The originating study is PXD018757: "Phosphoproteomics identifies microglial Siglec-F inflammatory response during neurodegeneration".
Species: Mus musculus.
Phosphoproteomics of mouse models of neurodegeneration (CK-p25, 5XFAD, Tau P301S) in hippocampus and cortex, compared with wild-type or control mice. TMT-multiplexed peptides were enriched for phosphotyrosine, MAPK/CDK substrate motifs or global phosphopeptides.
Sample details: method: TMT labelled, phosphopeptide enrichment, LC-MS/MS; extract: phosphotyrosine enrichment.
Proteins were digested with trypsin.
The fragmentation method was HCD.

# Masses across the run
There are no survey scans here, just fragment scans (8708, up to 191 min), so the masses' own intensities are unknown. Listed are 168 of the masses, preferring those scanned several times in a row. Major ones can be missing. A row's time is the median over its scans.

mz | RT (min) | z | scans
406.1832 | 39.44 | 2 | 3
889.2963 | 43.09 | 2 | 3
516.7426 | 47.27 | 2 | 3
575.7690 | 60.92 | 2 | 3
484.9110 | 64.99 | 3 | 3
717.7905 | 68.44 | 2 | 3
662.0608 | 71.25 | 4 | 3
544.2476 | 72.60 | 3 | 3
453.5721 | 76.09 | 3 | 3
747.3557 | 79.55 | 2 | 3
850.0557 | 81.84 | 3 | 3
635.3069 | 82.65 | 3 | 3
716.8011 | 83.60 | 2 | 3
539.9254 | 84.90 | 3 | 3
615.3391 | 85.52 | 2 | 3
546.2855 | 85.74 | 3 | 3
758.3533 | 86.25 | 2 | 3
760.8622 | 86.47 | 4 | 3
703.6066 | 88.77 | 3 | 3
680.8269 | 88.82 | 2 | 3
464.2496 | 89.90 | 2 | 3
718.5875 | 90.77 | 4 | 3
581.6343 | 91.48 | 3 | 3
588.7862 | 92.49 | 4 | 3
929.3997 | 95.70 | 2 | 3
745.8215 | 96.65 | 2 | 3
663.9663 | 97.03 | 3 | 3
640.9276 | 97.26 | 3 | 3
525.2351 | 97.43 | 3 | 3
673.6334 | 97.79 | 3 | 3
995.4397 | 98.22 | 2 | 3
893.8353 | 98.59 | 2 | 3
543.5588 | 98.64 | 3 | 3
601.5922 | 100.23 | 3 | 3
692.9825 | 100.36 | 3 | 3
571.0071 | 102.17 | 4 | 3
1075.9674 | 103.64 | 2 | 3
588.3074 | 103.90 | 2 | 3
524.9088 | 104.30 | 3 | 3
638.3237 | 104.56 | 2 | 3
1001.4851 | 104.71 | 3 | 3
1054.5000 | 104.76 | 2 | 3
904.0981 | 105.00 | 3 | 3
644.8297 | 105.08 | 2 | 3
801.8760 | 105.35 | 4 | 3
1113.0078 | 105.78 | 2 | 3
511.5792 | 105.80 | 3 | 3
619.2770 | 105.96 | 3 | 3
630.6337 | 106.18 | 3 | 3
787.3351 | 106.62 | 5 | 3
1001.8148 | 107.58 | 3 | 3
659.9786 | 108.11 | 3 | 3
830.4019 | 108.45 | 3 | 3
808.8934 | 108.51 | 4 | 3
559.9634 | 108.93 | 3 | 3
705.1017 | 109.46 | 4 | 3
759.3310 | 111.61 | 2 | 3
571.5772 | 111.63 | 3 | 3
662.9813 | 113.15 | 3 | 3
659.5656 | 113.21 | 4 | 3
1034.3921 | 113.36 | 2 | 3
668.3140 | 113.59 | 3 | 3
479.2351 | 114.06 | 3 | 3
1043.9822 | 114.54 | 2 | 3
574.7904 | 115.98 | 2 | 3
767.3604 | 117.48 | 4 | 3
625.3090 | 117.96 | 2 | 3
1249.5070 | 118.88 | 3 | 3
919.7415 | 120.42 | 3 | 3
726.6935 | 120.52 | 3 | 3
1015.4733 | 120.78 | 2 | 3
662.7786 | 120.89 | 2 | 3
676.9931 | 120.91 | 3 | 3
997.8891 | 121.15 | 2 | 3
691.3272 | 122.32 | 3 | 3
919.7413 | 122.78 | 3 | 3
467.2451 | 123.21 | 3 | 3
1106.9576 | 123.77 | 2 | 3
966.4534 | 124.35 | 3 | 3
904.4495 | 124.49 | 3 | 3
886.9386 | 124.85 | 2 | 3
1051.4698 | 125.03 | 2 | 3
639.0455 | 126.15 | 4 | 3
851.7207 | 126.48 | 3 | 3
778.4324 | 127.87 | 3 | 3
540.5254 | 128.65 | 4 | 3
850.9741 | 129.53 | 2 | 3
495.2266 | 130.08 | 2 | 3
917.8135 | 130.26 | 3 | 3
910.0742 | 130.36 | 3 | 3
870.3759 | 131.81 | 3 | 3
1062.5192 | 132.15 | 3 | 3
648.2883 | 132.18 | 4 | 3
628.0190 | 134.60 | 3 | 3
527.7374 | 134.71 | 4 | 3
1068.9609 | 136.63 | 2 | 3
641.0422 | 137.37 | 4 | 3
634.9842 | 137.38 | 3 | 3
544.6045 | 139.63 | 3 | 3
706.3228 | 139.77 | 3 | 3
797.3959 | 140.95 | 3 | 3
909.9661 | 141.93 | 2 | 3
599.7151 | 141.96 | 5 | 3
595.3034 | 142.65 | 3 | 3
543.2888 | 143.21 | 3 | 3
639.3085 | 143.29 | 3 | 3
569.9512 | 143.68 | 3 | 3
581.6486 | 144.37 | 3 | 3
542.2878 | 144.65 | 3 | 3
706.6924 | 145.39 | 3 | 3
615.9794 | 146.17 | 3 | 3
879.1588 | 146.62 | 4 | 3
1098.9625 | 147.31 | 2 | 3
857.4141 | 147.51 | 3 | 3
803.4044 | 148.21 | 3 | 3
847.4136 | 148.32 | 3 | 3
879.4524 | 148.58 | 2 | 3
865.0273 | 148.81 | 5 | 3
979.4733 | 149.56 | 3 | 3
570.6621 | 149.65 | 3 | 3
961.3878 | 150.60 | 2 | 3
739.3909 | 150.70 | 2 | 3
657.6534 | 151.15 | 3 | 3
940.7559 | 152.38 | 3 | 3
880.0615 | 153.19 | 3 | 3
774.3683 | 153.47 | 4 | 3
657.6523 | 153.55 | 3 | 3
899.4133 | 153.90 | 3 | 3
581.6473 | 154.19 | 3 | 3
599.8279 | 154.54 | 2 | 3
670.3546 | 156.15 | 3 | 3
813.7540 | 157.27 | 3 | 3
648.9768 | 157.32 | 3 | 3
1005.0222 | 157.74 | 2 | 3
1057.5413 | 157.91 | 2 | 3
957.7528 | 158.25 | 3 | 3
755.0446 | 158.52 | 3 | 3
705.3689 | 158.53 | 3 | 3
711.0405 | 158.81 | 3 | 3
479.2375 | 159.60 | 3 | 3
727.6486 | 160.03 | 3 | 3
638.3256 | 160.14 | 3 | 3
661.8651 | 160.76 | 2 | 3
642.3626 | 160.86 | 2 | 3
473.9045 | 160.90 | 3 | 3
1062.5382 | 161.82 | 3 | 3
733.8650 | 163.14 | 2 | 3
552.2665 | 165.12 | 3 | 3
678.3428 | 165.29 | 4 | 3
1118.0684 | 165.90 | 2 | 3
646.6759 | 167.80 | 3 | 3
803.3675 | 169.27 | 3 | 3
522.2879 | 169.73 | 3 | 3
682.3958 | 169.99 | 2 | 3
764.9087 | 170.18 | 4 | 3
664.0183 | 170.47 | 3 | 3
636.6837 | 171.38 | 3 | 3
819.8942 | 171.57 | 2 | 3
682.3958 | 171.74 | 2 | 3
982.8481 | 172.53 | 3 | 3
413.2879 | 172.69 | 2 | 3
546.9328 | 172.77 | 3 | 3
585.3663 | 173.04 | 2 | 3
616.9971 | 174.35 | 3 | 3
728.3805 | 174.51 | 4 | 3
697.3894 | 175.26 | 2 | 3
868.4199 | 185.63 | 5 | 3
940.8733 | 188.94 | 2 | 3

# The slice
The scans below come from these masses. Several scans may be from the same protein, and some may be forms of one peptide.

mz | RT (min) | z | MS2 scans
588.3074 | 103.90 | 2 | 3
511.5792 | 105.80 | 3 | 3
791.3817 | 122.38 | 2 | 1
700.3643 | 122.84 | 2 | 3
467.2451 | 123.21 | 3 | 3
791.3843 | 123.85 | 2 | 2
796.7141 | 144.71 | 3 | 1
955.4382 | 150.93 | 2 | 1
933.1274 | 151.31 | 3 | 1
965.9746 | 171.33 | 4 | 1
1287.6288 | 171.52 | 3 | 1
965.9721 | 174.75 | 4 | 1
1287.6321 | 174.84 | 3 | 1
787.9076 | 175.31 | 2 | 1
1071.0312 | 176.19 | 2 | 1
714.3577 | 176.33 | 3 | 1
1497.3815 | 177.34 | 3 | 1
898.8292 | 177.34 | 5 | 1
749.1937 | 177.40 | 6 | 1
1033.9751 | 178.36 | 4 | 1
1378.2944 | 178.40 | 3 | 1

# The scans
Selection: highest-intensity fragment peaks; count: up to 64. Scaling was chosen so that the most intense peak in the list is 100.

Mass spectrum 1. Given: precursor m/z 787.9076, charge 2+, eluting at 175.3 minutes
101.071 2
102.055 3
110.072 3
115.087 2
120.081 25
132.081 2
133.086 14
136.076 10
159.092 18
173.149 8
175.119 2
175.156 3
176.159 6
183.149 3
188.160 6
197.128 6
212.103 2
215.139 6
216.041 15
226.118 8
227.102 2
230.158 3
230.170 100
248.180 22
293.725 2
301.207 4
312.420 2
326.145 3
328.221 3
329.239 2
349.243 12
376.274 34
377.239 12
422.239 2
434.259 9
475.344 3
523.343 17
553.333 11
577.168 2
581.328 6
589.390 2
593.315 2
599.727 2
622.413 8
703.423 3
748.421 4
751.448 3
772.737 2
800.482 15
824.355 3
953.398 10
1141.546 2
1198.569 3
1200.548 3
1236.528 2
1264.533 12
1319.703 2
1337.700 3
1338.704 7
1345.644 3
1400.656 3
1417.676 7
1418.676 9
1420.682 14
Assigned peaks: immonium E (102.06), immonium F (120.08), immonium Y (136.08), immonium Y(ph) (216.04), tag ion (230.17), a(1) (349.24), y(1) (376.27), b(1) (377.24), b(2) (434.26), y(2) (523.34), a(3) (553.33), internal GFY(ph)E (577.17), b(3) (581.33), y(3) (622.41), y(4) (751.45), b(4) (824.36), b(5) (953.40), y(6) (1141.55), y(7) (1198.57)
Best match: (tmt)-FGFY(ph)EVFK(tmt)
P(correct): 0.99
Not ruled out: none

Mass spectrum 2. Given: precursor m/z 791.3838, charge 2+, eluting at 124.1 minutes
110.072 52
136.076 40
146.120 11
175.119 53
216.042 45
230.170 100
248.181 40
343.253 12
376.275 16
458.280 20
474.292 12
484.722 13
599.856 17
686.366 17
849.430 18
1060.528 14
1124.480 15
Assigned peaks: immonium Y (136.08), y(1) (175.12), immonium Y(ph) (216.04), tag ion (230.17), b(1) (343.25), b(2) (458.28), b(5) (686.37), b(6) (849.43), y(9) (1124.48)
Best match: (tmt)-LDNGGYY(ph)ITTR
P(correct): 0.85
Not ruled out: (tmt)-LDNGGYYITT(ph)R (confidence 0.05)
These differ only in where the modification sits.

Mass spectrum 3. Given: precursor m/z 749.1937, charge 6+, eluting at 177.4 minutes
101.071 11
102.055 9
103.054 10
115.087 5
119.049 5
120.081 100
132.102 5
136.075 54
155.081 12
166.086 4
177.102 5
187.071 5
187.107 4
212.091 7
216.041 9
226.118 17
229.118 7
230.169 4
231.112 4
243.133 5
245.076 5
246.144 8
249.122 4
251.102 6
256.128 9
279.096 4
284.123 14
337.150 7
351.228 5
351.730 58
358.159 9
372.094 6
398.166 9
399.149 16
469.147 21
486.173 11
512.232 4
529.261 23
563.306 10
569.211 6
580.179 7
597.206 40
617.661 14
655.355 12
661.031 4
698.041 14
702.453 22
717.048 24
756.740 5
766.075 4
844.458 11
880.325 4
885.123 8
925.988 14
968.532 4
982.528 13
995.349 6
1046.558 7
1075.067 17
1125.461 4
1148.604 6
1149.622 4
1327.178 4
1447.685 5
Assigned peaks: immonium Q (101.07), immonium E (102.06), immonium F (120.08), y(1) (132.10), immonium Y (136.08), internal PG (155.08), internal GE (187.07), immonium Y(ph) (216.04), internal PQ (226.12), y(2)-NH3 (229.12), tag ion (230.17), internal TF-H2O (231.11), internal LE (243.13), internal ED (245.08), y(2) (246.14), internal TF (249.12), internal DY-CO (251.10), internal DY (279.10), internal PGE (284.12), b(2)(2+) (351.73), y(3)-NH3 (358.16), internal QY(ph) (372.09), internal PGEN (398.17), internal PQY(ph) (469.15), y(5)-NH3 (512.23), y(5) (529.26), b(10)(3+) (563.31), internal PQY(ph)Q (597.21), b(11)(3+) (617.66), b(12)(3+) (655.36), b(13)(3+) (698.04), b(2) (702.45), b(14)(3+) (717.05), b(15)(3+) (766.08), b(10)(2+) (844.46), b(18)(3+) (885.12), b(11)(2+) (925.99), b(12)(2+) (982.53), b(13)(2+) (1046.56), b(14)(2+) (1075.07), y(9) (1125.46), b(15)(2+) (1148.60), b(18)(2+) (1327.18)
Best match: (tmt)-K(tmt)DPEERPTFEYLQGFLEDYFTATEPQY(ph)QPGENL
P(correct): 0.85
Not ruled out: (tmt)-K(tmt)DPEERPTFEYLQGFLEDY(ph)FTATEPQYQPGENL (confidence 0.05)
These differ only in where the modification sits.

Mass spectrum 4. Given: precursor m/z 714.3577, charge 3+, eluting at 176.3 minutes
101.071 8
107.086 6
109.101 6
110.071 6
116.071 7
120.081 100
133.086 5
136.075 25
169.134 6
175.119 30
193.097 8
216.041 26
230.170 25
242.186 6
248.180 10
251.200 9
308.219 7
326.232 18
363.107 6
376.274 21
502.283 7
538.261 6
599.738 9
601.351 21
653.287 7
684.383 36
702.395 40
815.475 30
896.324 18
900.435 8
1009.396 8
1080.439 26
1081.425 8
Assigned peaks: immonium F (120.08), immonium Y (136.08), y(1) (175.12), immonium Y(ph) (216.04), tag ion (230.17), b(4) (502.28), y(4) (538.26), b(5) (601.35), y(5) (653.29), b(6)-H2O (684.38), b(6) (702.40), b(7) (815.48), y(6) (896.32), y(7) (1009.40), y(8) (1080.44)
Best match: (tmt)-GGTGVTLFVALY(ph)DYEAR
P(correct): 0.98
Not ruled out: none

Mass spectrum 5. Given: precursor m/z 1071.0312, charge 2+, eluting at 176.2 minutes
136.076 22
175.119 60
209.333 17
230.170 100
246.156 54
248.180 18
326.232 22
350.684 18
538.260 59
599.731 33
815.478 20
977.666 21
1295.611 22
Same neutral mass as scan 4, at another charge and at about the same time. The peaks in common include that scan's b(7), y(1) and y(4).
Assigned peaks: immonium Y (136.08), y(1) (175.12), tag ion (230.17), y(2) (246.16), y(4) (538.26), b(7) (815.48)
Best match: (tmt)-GGTGVTLFVALY(ph)DYEAR
P(correct): 0.85
Not ruled out: something else (confidence 0.15)

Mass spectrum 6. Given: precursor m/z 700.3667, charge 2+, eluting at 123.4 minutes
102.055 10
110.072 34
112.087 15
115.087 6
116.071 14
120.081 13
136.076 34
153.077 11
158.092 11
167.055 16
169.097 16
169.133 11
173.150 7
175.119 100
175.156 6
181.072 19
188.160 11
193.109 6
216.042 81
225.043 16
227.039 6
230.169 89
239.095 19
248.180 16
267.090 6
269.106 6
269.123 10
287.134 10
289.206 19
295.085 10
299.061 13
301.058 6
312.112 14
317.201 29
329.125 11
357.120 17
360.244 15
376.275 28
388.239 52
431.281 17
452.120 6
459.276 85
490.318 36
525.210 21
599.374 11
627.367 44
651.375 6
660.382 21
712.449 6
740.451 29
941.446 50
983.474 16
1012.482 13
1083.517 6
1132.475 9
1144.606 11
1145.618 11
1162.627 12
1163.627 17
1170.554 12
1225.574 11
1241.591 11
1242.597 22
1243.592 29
Assigned peaks: immonium E (102.06), immonium R-NH3 (112.09), immonium Y (136.08), y(1)-NH3 (158.09), internal AP (169.10), y(1) (175.12), immonium Y(ph) (216.04), tag ion (230.17), y(2)-NH3 (287.13), a(1) (289.21), b(1) (317.20), internal IY(ph)-CO (329.13), internal IY(ph) (357.12), a(2) (360.24), b(2) (388.24), a(3) (431.28), b(3) (459.28), internal PAIY(ph) (525.21), a(5) (599.37), b(5) (627.37), precursor-H3PO4(2+) (651.38), a(6) (712.45), b(6) (740.45), y(7) (941.45), b(7) (983.47), y(8) (1012.48), y(9) (1083.52)
Best match: (tmt)-SAAPAIY(ph)LER
P(correct): 0.99
Not ruled out: none

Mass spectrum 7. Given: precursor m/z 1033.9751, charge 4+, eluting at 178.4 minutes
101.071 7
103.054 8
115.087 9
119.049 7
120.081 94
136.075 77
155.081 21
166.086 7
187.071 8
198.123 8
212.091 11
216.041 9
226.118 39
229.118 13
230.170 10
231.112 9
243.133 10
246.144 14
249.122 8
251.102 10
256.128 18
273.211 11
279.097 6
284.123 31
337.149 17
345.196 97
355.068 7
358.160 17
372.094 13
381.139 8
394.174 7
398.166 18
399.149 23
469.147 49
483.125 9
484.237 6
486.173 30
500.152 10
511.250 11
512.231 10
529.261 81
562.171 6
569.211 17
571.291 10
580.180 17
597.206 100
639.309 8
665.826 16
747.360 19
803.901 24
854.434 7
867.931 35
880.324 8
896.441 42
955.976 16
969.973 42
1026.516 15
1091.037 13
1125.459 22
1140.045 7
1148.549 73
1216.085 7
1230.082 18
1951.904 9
Against scan 3, this peptide measures about 357.25 Da lighter. The peaks in common include that scan's y(2), y(5) and y(9). Moved by the same mass, divided by the ion's charge: that scan's b(2) to 345.20 (b(1) here), b(10)(2+) to 665.83 (b(9)(2+) here), b(11)(2+) to 747.36 (b(10)(2+) here), b(12)(2+) to 803.90 (b(11)(2+) here), b(13)(2+) to 867.93 (b(12)(2+) here).
Assigned peaks: immonium Q (101.07), immonium F (120.08), immonium Y (136.08), internal PG (155.08), internal GE (187.07), internal PQ-CO (198.12), immonium Y(ph) (216.04), internal PQ (226.12), y(2)-NH3 (229.12), tag ion (230.17), internal TF-H2O (231.11), internal LE (243.13), y(2) (246.14), internal TF (249.12), internal DY-CO (251.10), internal DY (279.10), internal PGE (284.12), b(1) (345.20), y(3)-NH3 (358.16), internal QY(ph) (372.09), internal PGEN (398.17), internal PQY(ph) (469.15), internal QY(ph)Q (500.15), y(5)-H2O (511.25), y(5)-NH3 (512.23), y(5) (529.26), b(3) (571.29), internal PQY(ph)Q (597.21), y(6)-H2O (639.31), b(9)(2+) (665.83), b(10)(2+) (747.36), b(11)(2+) (803.90), b(12)(2+) (867.93), b(13)(2+) (896.44), b(14)(2+) (969.97), b(15)(2+) (1026.52), b(16)(2+) (1091.04), y(9) (1125.46), b(17)-NH3(2+) (1140.05), b(17)(2+) (1148.55), b(18)(2+) (1230.08)
Best match: (tmt)-DPEERPTFEYLQGFLEDYFTATEPQY(ph)QPGENL
P(correct): 0.90
Not ruled out: none

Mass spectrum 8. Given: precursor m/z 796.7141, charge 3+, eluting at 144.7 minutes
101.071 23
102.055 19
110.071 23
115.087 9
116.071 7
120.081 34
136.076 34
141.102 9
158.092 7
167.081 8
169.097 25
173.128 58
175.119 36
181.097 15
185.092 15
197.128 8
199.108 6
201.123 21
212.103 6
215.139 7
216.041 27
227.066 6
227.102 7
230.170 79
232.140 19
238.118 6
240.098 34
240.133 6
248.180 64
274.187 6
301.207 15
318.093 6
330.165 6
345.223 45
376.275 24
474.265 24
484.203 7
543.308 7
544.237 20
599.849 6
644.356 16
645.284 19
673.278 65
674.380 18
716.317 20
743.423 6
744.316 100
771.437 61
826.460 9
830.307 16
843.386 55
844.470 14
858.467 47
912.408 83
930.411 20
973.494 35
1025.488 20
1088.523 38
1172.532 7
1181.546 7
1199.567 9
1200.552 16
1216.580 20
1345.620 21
Assigned peaks: immonium Q (101.07), immonium E (102.06), immonium Y (136.08), y(1)-NH3 (158.09), internal SP-H2O (167.08), internal SI-CO (173.13), y(1) (175.12), internal SP (185.09), internal SI (201.12), immonium Y(ph) (216.04), tag ion (230.17), y(2) (232.14), b(1) (301.21), internal DDS (318.09), internal SIE (330.17), y(3) (345.22), y(4) (474.27), b(2) (544.24), a(3) (645.28), b(3) (673.28), y(6) (674.38), a(4) (716.32), b(4) (744.32), y(7) (771.44), b(5) (843.39), y(8) (858.47), b(6)-H2O (912.41), b(6) (930.41), y(9) (973.49), b(7)-H2O (1025.49), y(10) (1088.52), b(8) (1172.53), y(11) (1216.58), y(12) (1345.62)
Best match: (tmt)-AY(ph)EAVSIEQDDSPSLELGR
P(correct): 0.99
Not ruled out: none

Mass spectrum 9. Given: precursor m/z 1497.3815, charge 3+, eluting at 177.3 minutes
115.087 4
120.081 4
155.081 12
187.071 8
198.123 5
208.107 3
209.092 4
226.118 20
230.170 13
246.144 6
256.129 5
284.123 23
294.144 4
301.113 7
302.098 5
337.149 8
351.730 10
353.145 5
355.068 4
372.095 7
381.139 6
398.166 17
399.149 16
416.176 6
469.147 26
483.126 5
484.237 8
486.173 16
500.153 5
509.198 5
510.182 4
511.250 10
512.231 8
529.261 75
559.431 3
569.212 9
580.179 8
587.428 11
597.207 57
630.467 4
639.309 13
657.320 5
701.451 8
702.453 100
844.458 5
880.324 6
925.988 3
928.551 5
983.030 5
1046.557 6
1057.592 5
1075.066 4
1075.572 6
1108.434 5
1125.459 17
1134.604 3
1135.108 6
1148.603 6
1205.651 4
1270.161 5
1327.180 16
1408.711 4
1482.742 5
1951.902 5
The same neutral mass as scan 3, at another charge and at about the same time. The peaks in common include scan 3's b(11)(2+), b(13)(2+), b(14)(2+), b(15)(2+), b(18)(2+), y(2), y(5) and y(9).
Assigned peaks: immonium F (120.08), internal PG (155.08), internal GE (187.07), internal PQ-CO (198.12), internal PQ (226.12), tag ion (230.17), y(2) (246.14), internal PGE (284.12), internal GEN (301.11), b(2)(2+) (351.73), internal QY(ph) (372.10), internal PGEN (398.17), internal PQY(ph) (469.15), internal QY(ph)Q (500.15), y(5)-H2O (511.25), y(5)-NH3 (512.23), y(5) (529.26), a(1) (559.43), b(1) (587.43), internal PQY(ph)Q (597.21), y(6)-H2O (639.31), y(6) (657.32), b(2) (702.45), b(10)(2+) (844.46), b(11)(2+) (925.99), b(4) (928.55), b(13)(2+) (1046.56), b(5) (1057.59), b(14)(2+) (1075.07), b(14)(2+) isotope (1075.57), y(9)-NH3 (1108.43), y(9) (1125.46), b(15)(2+) (1148.60), b(18)(2+) (1327.18), b(19)(2+) (1408.71)
Best match: (tmt)-K(tmt)DPEERPTFEYLQGFLEDYFTATEPQY(ph)QPGENL
P(correct): 0.90
Not ruled out: none

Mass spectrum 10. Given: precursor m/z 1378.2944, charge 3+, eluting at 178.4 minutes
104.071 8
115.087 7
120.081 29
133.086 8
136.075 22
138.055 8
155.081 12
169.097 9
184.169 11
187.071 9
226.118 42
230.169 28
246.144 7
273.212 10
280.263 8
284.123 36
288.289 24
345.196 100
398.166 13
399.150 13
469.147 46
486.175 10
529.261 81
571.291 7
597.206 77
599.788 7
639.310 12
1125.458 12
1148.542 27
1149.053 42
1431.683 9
Same neutral mass as scan 7, in a different charge state and at about the same time. Shared peaks include scan 7's b(1), b(3), b(17)(2+), y(2), y(5) and y(9).
Assigned peaks: immonium F (120.08), immonium Y (136.08), internal PG (155.08), internal GE (187.07), internal PQ (226.12), tag ion (230.17), y(2) (246.14), internal PGE (284.12), b(1) (345.20), internal PGEN (398.17), internal PQY(ph) (469.15), y(5) (529.26), b(3) (571.29), internal PQY(ph)Q (597.21), y(6)-H2O (639.31), y(9) (1125.46), b(17)(2+) (1148.54), b(17)(2+) isotope (1149.05)
Best match: (tmt)-DPEERPTFEYLQGFLEDYFTATEPQY(ph)QPGENL
P(correct): 0.50
Not ruled out: something else (confidence 0.50)

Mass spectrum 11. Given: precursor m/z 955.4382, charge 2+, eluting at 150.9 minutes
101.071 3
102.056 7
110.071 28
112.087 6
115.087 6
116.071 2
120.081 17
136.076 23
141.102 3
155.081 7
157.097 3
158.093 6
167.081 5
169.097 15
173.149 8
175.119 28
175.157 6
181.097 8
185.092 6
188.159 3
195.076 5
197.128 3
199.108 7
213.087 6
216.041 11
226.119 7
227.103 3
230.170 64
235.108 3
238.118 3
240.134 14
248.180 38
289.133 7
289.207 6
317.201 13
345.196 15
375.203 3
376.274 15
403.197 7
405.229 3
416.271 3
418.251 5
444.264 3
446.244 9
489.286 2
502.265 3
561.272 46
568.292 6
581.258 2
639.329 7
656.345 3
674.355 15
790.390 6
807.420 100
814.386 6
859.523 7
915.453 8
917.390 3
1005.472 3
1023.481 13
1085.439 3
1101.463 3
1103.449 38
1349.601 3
Assigned peaks: immonium E (102.06), immonium R-NH3 (112.09), immonium Y (136.08), internal PA-CO (141.10), y(1)-NH3 (158.09), internal PA (169.10), y(1) (175.12), internal DP-CO (185.09), internal DP (213.09), immonium Y(ph) (216.04), tag ion (230.17), internal AY (235.11), internal PAA (240.13), y(2)-NH3 (289.13), a(1) (289.21), b(1) (317.20), internal PAAY (403.20), y(3) (405.23), a(2) (418.25), b(2) (446.24), internal PAAYV (502.27), b(3) (561.27), y(4) (568.29), y(5) (639.33), b(4)-H2O (656.35), b(4) (674.36), y(7)-NH3 (790.39), y(7) (807.42), b(5) (917.39), b(7)-H2O (1085.44), b(7) (1103.45), y(11) (1349.60)
Best match: (tmt)-SEDIY(ph)ADPAAYVMR
P(correct): 0.99
Not ruled out: none

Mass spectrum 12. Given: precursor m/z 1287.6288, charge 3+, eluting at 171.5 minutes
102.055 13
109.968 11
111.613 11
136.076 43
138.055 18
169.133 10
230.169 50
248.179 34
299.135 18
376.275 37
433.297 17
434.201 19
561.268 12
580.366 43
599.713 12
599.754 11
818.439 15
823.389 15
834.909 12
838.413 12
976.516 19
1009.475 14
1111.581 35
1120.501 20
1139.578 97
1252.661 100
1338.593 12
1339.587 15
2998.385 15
Assigned peaks: immonium E (102.06), immonium Y (136.08), tag ion (230.17), internal PSN (299.14), y(1) (376.28), y(2) (433.30), internal PSNYV (561.27), y(3) (580.37), b(6) (818.44), y(4) (823.39), b(8) (976.52), y(5) (1009.48), a(9) (1111.58), y(6)-H2O (1120.50), b(9) (1139.58), b(10) (1252.66), y(8) (1338.59), y(8) isotope (1339.59)
Best match: (tmt)-SLTTGETGYIPSNYVAPVDSIQAEEWY(ph)FGK(tmt)
P(correct): 0.90
Not ruled out: none

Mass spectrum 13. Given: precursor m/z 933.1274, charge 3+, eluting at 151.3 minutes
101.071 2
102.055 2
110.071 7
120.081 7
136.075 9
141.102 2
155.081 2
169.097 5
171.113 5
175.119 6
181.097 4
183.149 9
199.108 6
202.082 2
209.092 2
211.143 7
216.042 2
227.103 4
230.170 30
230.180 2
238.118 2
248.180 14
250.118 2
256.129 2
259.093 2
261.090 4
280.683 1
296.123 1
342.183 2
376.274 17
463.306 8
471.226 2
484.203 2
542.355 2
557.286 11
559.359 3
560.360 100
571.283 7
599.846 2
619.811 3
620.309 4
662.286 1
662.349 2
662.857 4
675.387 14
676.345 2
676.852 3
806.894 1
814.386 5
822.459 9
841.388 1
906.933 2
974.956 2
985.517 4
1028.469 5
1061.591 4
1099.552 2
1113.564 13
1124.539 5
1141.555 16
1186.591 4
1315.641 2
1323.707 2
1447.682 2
Assigned peaks: immonium E (102.06), immonium F (120.08), immonium Y (136.08), internal GL (171.11), internal LP-CO (183.15), internal SN (202.08), internal LP (211.14), immonium Y(ph) (216.04), tag ion (230.17), internal ME (261.09), y(3)(2+) (280.68), internal PIM (342.18), y(1) (376.27), y(2) (463.31), internal PIME (471.23), y(3)-H2O (542.36), y(3) (560.36), b(7)(2+) (571.28), b(8)(2+) (619.81), b(8)(2+) isotope (620.31), y(4) (675.39), b(9)(2+) (676.35), y(5) (822.46), b(12)-NH3(2+) (841.39), b(13)(2+) (906.93), y(6) (985.52), b(6) (1028.47), y(7) (1099.55), a(7) (1113.56), b(7)-NH3 (1124.54), b(7) (1141.56), y(8) (1186.59), y(9) (1315.64)
Best match: (tmt)-Y(ph)REVNGLPIMESNYFDPSK(tmt)
P(correct): 0.99
Not ruled out: none

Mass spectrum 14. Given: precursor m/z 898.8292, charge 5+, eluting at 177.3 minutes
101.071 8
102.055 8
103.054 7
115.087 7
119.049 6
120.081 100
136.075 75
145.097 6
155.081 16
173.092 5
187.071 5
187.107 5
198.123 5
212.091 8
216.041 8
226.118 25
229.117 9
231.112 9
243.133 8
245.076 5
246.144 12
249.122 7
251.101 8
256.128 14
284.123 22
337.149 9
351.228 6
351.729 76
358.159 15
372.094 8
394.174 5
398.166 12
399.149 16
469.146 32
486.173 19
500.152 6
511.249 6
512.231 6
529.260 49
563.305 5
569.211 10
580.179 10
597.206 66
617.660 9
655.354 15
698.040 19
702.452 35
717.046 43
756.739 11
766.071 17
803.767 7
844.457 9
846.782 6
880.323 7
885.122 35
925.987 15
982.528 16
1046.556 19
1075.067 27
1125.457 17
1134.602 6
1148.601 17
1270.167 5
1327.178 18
Same neutral mass as scan 3, at another charge and at about the same time. Shared peaks include that scan's b(14)(3+), b(15)(2+), b(15)(3+), b(18)(2+), b(18)(3+), y(2), y(5) and y(9).
Assigned peaks: immonium Q (101.07), immonium E (102.06), immonium F (120.08), immonium Y (136.08), internal TA-CO (145.10), internal PG (155.08), internal TA (173.09), internal GE (187.07), internal PQ-CO (198.12), immonium Y(ph) (216.04), internal PQ (226.12), y(2)-NH3 (229.12), internal TF-H2O (231.11), internal LE (243.13), internal ED (245.08), y(2) (246.14), internal TF (249.12), internal PGE (284.12), b(2)(2+) (351.73), y(3)-NH3 (358.16), internal QY(ph) (372.09), internal PGEN (398.17), internal PQY(ph) (469.15), internal QY(ph)Q (500.15), y(5)-H2O (511.25), y(5)-NH3 (512.23), y(5) (529.26), b(10)(3+) (563.31), internal PQY(ph)Q (597.21), b(11)(3+) (617.66), b(12)(3+) (655.35), b(13)(3+) (698.04), b(2) (702.45), b(14)(3+) (717.05), b(15)(3+) (766.07), b(16)(3+) (803.77), b(10)(2+) (844.46), b(17)(3+) (846.78), b(18)(3+) (885.12), b(11)(2+) (925.99), b(12)(2+) (982.53), b(13)(2+) (1046.56), b(14)(2+) (1075.07), y(9) (1125.46), b(15)(2+) (1148.60), b(18)(2+) (1327.18)
Best match: (tmt)-K(tmt)DPEERPTFEYLQGFLEDYFTATEPQY(ph)QPGENL
P(correct): 0.85
Not ruled out: something else (confidence 0.15)

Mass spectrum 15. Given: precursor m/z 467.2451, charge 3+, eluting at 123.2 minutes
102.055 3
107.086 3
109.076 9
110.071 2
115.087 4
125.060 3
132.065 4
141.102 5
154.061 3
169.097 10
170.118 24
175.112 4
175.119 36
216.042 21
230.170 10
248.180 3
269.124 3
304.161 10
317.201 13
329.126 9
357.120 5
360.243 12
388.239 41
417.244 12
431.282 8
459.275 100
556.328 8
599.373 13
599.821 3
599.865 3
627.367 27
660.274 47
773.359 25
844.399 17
Same neutral mass as scan 6, at another charge and at about the same time. The peaks in common include that scan's b(1), b(2), b(3), b(5) and y(1).
Assigned peaks: immonium E (102.06), internal AP-CO (141.10), internal AP (169.10), y(1) (175.12), immonium Y(ph) (216.04), tag ion (230.17), y(2) (304.16), b(1) (317.20), internal IY(ph)-CO (329.13), internal IY(ph) (357.12), a(2) (360.24), b(2) (388.24), y(3) (417.24), a(3) (431.28), b(3) (459.28), b(4) (556.33), a(5) (599.37), b(5) (627.37), y(4) (660.27), y(5) (773.36), y(6) (844.40)
Best match: (tmt)-SAAPAIY(ph)LER
P(correct): 0.99
Not ruled out: none

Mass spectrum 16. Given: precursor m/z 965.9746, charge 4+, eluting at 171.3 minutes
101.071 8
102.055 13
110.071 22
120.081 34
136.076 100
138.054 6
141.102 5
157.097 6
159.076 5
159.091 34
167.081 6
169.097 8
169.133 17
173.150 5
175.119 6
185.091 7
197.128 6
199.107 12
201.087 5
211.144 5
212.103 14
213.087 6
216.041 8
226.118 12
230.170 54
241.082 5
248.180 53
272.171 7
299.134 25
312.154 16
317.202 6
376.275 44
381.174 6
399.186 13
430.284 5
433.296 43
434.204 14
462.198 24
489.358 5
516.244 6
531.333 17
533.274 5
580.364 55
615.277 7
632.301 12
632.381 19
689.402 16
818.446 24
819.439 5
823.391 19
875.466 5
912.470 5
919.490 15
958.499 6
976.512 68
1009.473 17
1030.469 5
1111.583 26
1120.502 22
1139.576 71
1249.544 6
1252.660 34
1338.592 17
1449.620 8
The same neutral mass as scan 12, in a different charge state and at about the same time. The peaks in common include that scan's b(9), b(10), y(1), y(2), y(3), y(4), y(5) and y(8).
Assigned peaks: immonium Q (101.07), immonium E (102.06), immonium F (120.08), immonium Y (136.08), internal AP-CO (141.10), internal PS-CO (157.10), internal TG (159.08), immonium W (159.09), internal PS-H2O (167.08), internal AP (169.10), internal PV-CO (169.13), internal PS (185.09), internal PV (197.13), internal AE (201.09), internal IP (211.14), immonium Y(ph) (216.04), tag ion (230.17), internal PSN (299.13), internal PVD (312.15), b(1) (317.20), y(1) (376.28), internal PVDS (399.19), b(2) (430.28), y(2) (433.30), internal PSNY (462.20), b(3) (531.33), y(3) (580.36), internal PSNYVA (632.30), b(4) (632.38), b(5) (689.40), b(6) (818.45), y(4) (823.39), b(7) (919.49), b(8)-H2O (958.50), b(8) (976.51), y(5) (1009.47), a(9) (1111.58), y(6)-H2O (1120.50), b(9) (1139.58), y(7)-H2O (1249.54), b(10) (1252.66), y(8) (1338.59), y(9)-NH3 (1449.62)
Best match: (tmt)-SLTTGETGYIPSNYVAPVDSIQAEEWY(ph)FGK(tmt)
P(correct): 0.99
Not ruled out: none

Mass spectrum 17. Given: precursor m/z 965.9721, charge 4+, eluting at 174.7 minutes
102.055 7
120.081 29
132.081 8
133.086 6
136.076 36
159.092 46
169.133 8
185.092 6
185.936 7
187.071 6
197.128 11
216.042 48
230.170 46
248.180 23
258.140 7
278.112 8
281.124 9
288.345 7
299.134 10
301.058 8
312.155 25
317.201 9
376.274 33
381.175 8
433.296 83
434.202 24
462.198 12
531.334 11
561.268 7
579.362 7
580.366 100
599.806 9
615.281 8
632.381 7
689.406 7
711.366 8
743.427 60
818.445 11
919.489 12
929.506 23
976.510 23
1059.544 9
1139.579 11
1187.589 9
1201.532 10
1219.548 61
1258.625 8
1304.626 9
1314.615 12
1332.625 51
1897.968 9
The same neutral mass as scan 12, in a different charge state, but 3 min later. A modification may sit on another residue here, which would move the fragments between the two sites. Recurring here: scan 12's b(6), b(8), y(1), y(2) and y(3).
Assigned peaks: immonium E (102.06), immonium F (120.08), immonium Y (136.08), immonium W (159.09), internal PV-CO (169.13), internal PS (185.09), internal GE (187.07), internal PV (197.13), immonium Y(ph) (216.04), tag ion (230.17), internal NY (278.11), internal PSN-H2O (281.12), internal PSN (299.13), internal GY(ph) (301.06), internal PVD (312.16), b(1) (317.20), y(1) (376.27), y(2) (433.30), internal PSNY (462.20), b(3) (531.33), internal PSNYV (561.27), y(3) (580.37), b(4) (632.38), b(5) (689.41), y(4) (743.43), b(6) (818.45), b(7) (919.49), y(5) (929.51), b(8) (976.51), y(7) (1187.59), b(9)-H2O (1201.53), b(9) (1219.55), y(8) (1258.63), a(10) (1304.63), b(10)-H2O (1314.62), b(10) (1332.63), y(14) (1897.97)
Best match: (tmt)-SLTTGETGY(ph)IPSNYVAPVDSIQAEEWYFGK(tmt)
P(correct): 0.98
Not ruled out: none

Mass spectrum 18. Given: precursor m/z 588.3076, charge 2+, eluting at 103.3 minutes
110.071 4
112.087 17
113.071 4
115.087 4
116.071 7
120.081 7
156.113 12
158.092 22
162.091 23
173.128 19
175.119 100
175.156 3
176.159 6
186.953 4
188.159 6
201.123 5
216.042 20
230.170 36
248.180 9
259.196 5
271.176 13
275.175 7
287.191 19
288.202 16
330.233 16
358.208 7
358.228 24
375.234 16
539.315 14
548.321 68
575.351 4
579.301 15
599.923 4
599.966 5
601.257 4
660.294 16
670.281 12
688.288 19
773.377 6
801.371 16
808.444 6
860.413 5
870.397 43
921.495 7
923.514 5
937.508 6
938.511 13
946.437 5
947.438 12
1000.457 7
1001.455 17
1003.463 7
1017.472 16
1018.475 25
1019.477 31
Assigned peaks: immonium R-NH3 (112.09), y(1)-NH3 (158.09), internal SL-CO (173.13), y(1) (175.12), internal SL (201.12), immonium Y(ph) (216.04), tag ion (230.17), a(1) (259.20), y(2)-NH3 (271.18), b(1) (287.19), y(2) (288.20), a(2) (330.23), y(3)-NH3 (358.21), b(2) (358.23), y(3) (375.23), precursor-H3PO4(2+) (539.32), y(5) (575.35), precursor-H2O(2+) (579.30), b(3) (601.26), a(4) (660.29), b(4)-H2O (670.28), b(4) (688.29), a(5) (773.38), b(5) (801.37), b(6)-H2O (870.40)
Best match: (tmt)-GAY(ph)SLSIR
P(correct): 0.99
Not ruled out: none

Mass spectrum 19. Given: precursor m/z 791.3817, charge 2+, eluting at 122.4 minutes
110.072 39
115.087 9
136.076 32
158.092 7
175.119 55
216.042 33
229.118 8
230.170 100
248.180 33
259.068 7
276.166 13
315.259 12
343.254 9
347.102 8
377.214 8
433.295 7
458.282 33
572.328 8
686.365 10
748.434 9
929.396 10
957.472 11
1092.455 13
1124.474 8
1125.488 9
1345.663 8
Same precursor as scan 2, but 2 min earlier. A modification may sit on another residue here, which would move the fragments between the two sites. Recurring here: scan 2's b(1), b(2), b(5), y(1) and y(9).
Assigned peaks: immonium Y (136.08), y(1)-NH3 (158.09), y(1) (175.12), immonium Y(ph) (216.04), tag ion (230.17), y(2) (276.17), a(1) (315.26), b(1) (343.25), y(3) (377.21), b(2) (458.28), b(3) (572.33), b(5) (686.37), b(6) (929.40), b(7) (1092.46), y(9) (1124.47)
Best match: (tmt)-LDNGGY(ph)YITTR
P(correct): 0.95
Not ruled out: none

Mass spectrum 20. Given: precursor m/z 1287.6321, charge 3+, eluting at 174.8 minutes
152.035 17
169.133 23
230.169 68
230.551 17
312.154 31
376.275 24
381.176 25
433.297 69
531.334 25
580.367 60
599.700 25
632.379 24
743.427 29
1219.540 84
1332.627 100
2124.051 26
The same neutral mass as scan 16, in a different charge state, but 4 min later. A modification may sit on another residue here, which would move the fragments between the two sites. Shared peaks include that scan's b(3), b(4), y(1), y(2) and y(3).
Assigned peaks: tag ion (230.17), internal PVD (312.15), y(1) (376.28), y(2) (433.30), b(3) (531.33), y(3) (580.37), b(4) (632.38), y(4) (743.43), b(9) (1219.54), b(10) (1332.63)
Best match: (tmt)-SLTTGETGY(ph)IPSNYVAPVDSIQAEEWYFGK(tmt)
P(correct): 0.80
Not ruled out: (tmt)-SLTTGET(ph)GYIPSNYVAPVDSIQAEEWYFGK(tmt) (confidence 0.10)
These differ only in where the modification sits.

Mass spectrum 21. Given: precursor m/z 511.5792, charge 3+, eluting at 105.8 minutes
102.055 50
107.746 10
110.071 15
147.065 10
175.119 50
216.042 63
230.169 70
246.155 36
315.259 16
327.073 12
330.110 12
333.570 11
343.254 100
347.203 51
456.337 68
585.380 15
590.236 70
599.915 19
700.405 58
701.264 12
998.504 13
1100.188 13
Assigned peaks: immonium E (102.06), y(1) (175.12), immonium Y(ph) (216.04), tag ion (230.17), y(2) (246.16), a(1) (315.26), b(1) (343.25), y(3) (347.20), b(2) (456.34), b(3) (585.38), y(4) (590.24), b(4) (700.41), y(5)-H2O (701.26)
Best match: (tmt)-LIEDNEY(ph)TAR
P(correct): 0.85
Not ruled out: (tmt)-IIEDNEY(ph)TAR (confidence 0.10)
The sequence fits with Ile and with Leu.

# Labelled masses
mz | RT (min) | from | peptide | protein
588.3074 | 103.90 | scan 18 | (tmt)-GAY(ph)SLSIR | Fyn (or a close relative)
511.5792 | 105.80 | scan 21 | (tmt)-LIEDNEY(ph)TAR | Fyn (or a close relative)
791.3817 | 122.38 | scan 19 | (tmt)-LDNGGY(ph)YITTR | Fyn (or a close relative)
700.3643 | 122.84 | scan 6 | (tmt)-SAAPAIY(ph)LER | Lrrtm4
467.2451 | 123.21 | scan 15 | (tmt)-SAAPAIY(ph)LER | Lrrtm4
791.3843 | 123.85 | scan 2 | (tmt)-LDNGGYY(ph)ITTR (site uncertain) | Fyn (or a close relative)
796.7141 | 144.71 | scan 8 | (tmt)-AY(ph)EAVSIEQDDSPSLELGR | Lrrtm4
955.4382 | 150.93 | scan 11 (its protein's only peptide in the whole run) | (tmt)-SEDIY(ph)ADPAAYVMR | Plekha6 (rests on one peptide)
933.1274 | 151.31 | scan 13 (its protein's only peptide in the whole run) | (tmt)-Y(ph)REVNGLPIMESNYFDPSK(tmt) | Ndufb11 (rests on one peptide)
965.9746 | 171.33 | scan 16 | (tmt)-SLTTGETGYIPSNYVAPVDSIQAEEWY(ph)FGK(tmt) | Fyn
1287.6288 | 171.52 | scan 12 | (tmt)-SLTTGETGYIPSNYVAPVDSIQAEEWY(ph)FGK(tmt) | Fyn
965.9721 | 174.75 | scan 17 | (tmt)-SLTTGETGY(ph)IPSNYVAPVDSIQAEEWYFGK(tmt) | Fyn
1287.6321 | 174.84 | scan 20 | (tmt)-SLTTGETGY(ph)IPSNYVAPVDSIQAEEWYFGK(tmt) (site uncertain) | Fyn
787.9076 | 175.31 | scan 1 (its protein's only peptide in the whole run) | (tmt)-FGFY(ph)EVFK(tmt) | Slc25a3 (rests on one peptide)
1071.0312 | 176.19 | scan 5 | (tmt)-GGTGVTLFVALY(ph)DYEAR | Fyn
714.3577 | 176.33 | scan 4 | (tmt)-GGTGVTLFVALY(ph)DYEAR | Fyn
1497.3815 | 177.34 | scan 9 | (tmt)-K(tmt)DPEERPTFEYLQGFLEDYFTATEPQY(ph)QPGENL | Fyn
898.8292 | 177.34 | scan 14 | (tmt)-K(tmt)DPEERPTFEYLQGFLEDYFTATEPQY(ph)QPGENL | Fyn
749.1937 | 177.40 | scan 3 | (tmt)-K(tmt)DPEERPTFEYLQGFLEDYFTATEPQY(ph)QPGENL (site uncertain) | Fyn
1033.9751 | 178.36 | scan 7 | (tmt)-DPEERPTFEYLQGFLEDYFTATEPQY(ph)QPGENL | Fyn
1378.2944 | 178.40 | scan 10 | (tmt)-DPEERPTFEYLQGFLEDYFTATEPQY(ph)QPGENL (uncertain) | Fyn, if the peptide is right

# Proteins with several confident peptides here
- Scans 2, 3, 4, 5, 7, 9, 12, 14, 16, 17, 18, 19, 20 and 21: 7 peptides of Tyrosine-protein kinase Fyn (Fyn, P39688). These scans cover residues 80-96, 124-153, 183-190, 208-218, 414-423 and 505-537 of its 537 residues. 3 of the peptides could also come from a close relative. Scan 10 may belong here too.
- Scans 6, 8 and 15: 2 peptides of Leucine-rich repeat transmembrane neuronal protein 4 (Lrrtm4, Q80XG9). These scans cover residues 549-567 and 578-587 of its 590 residues.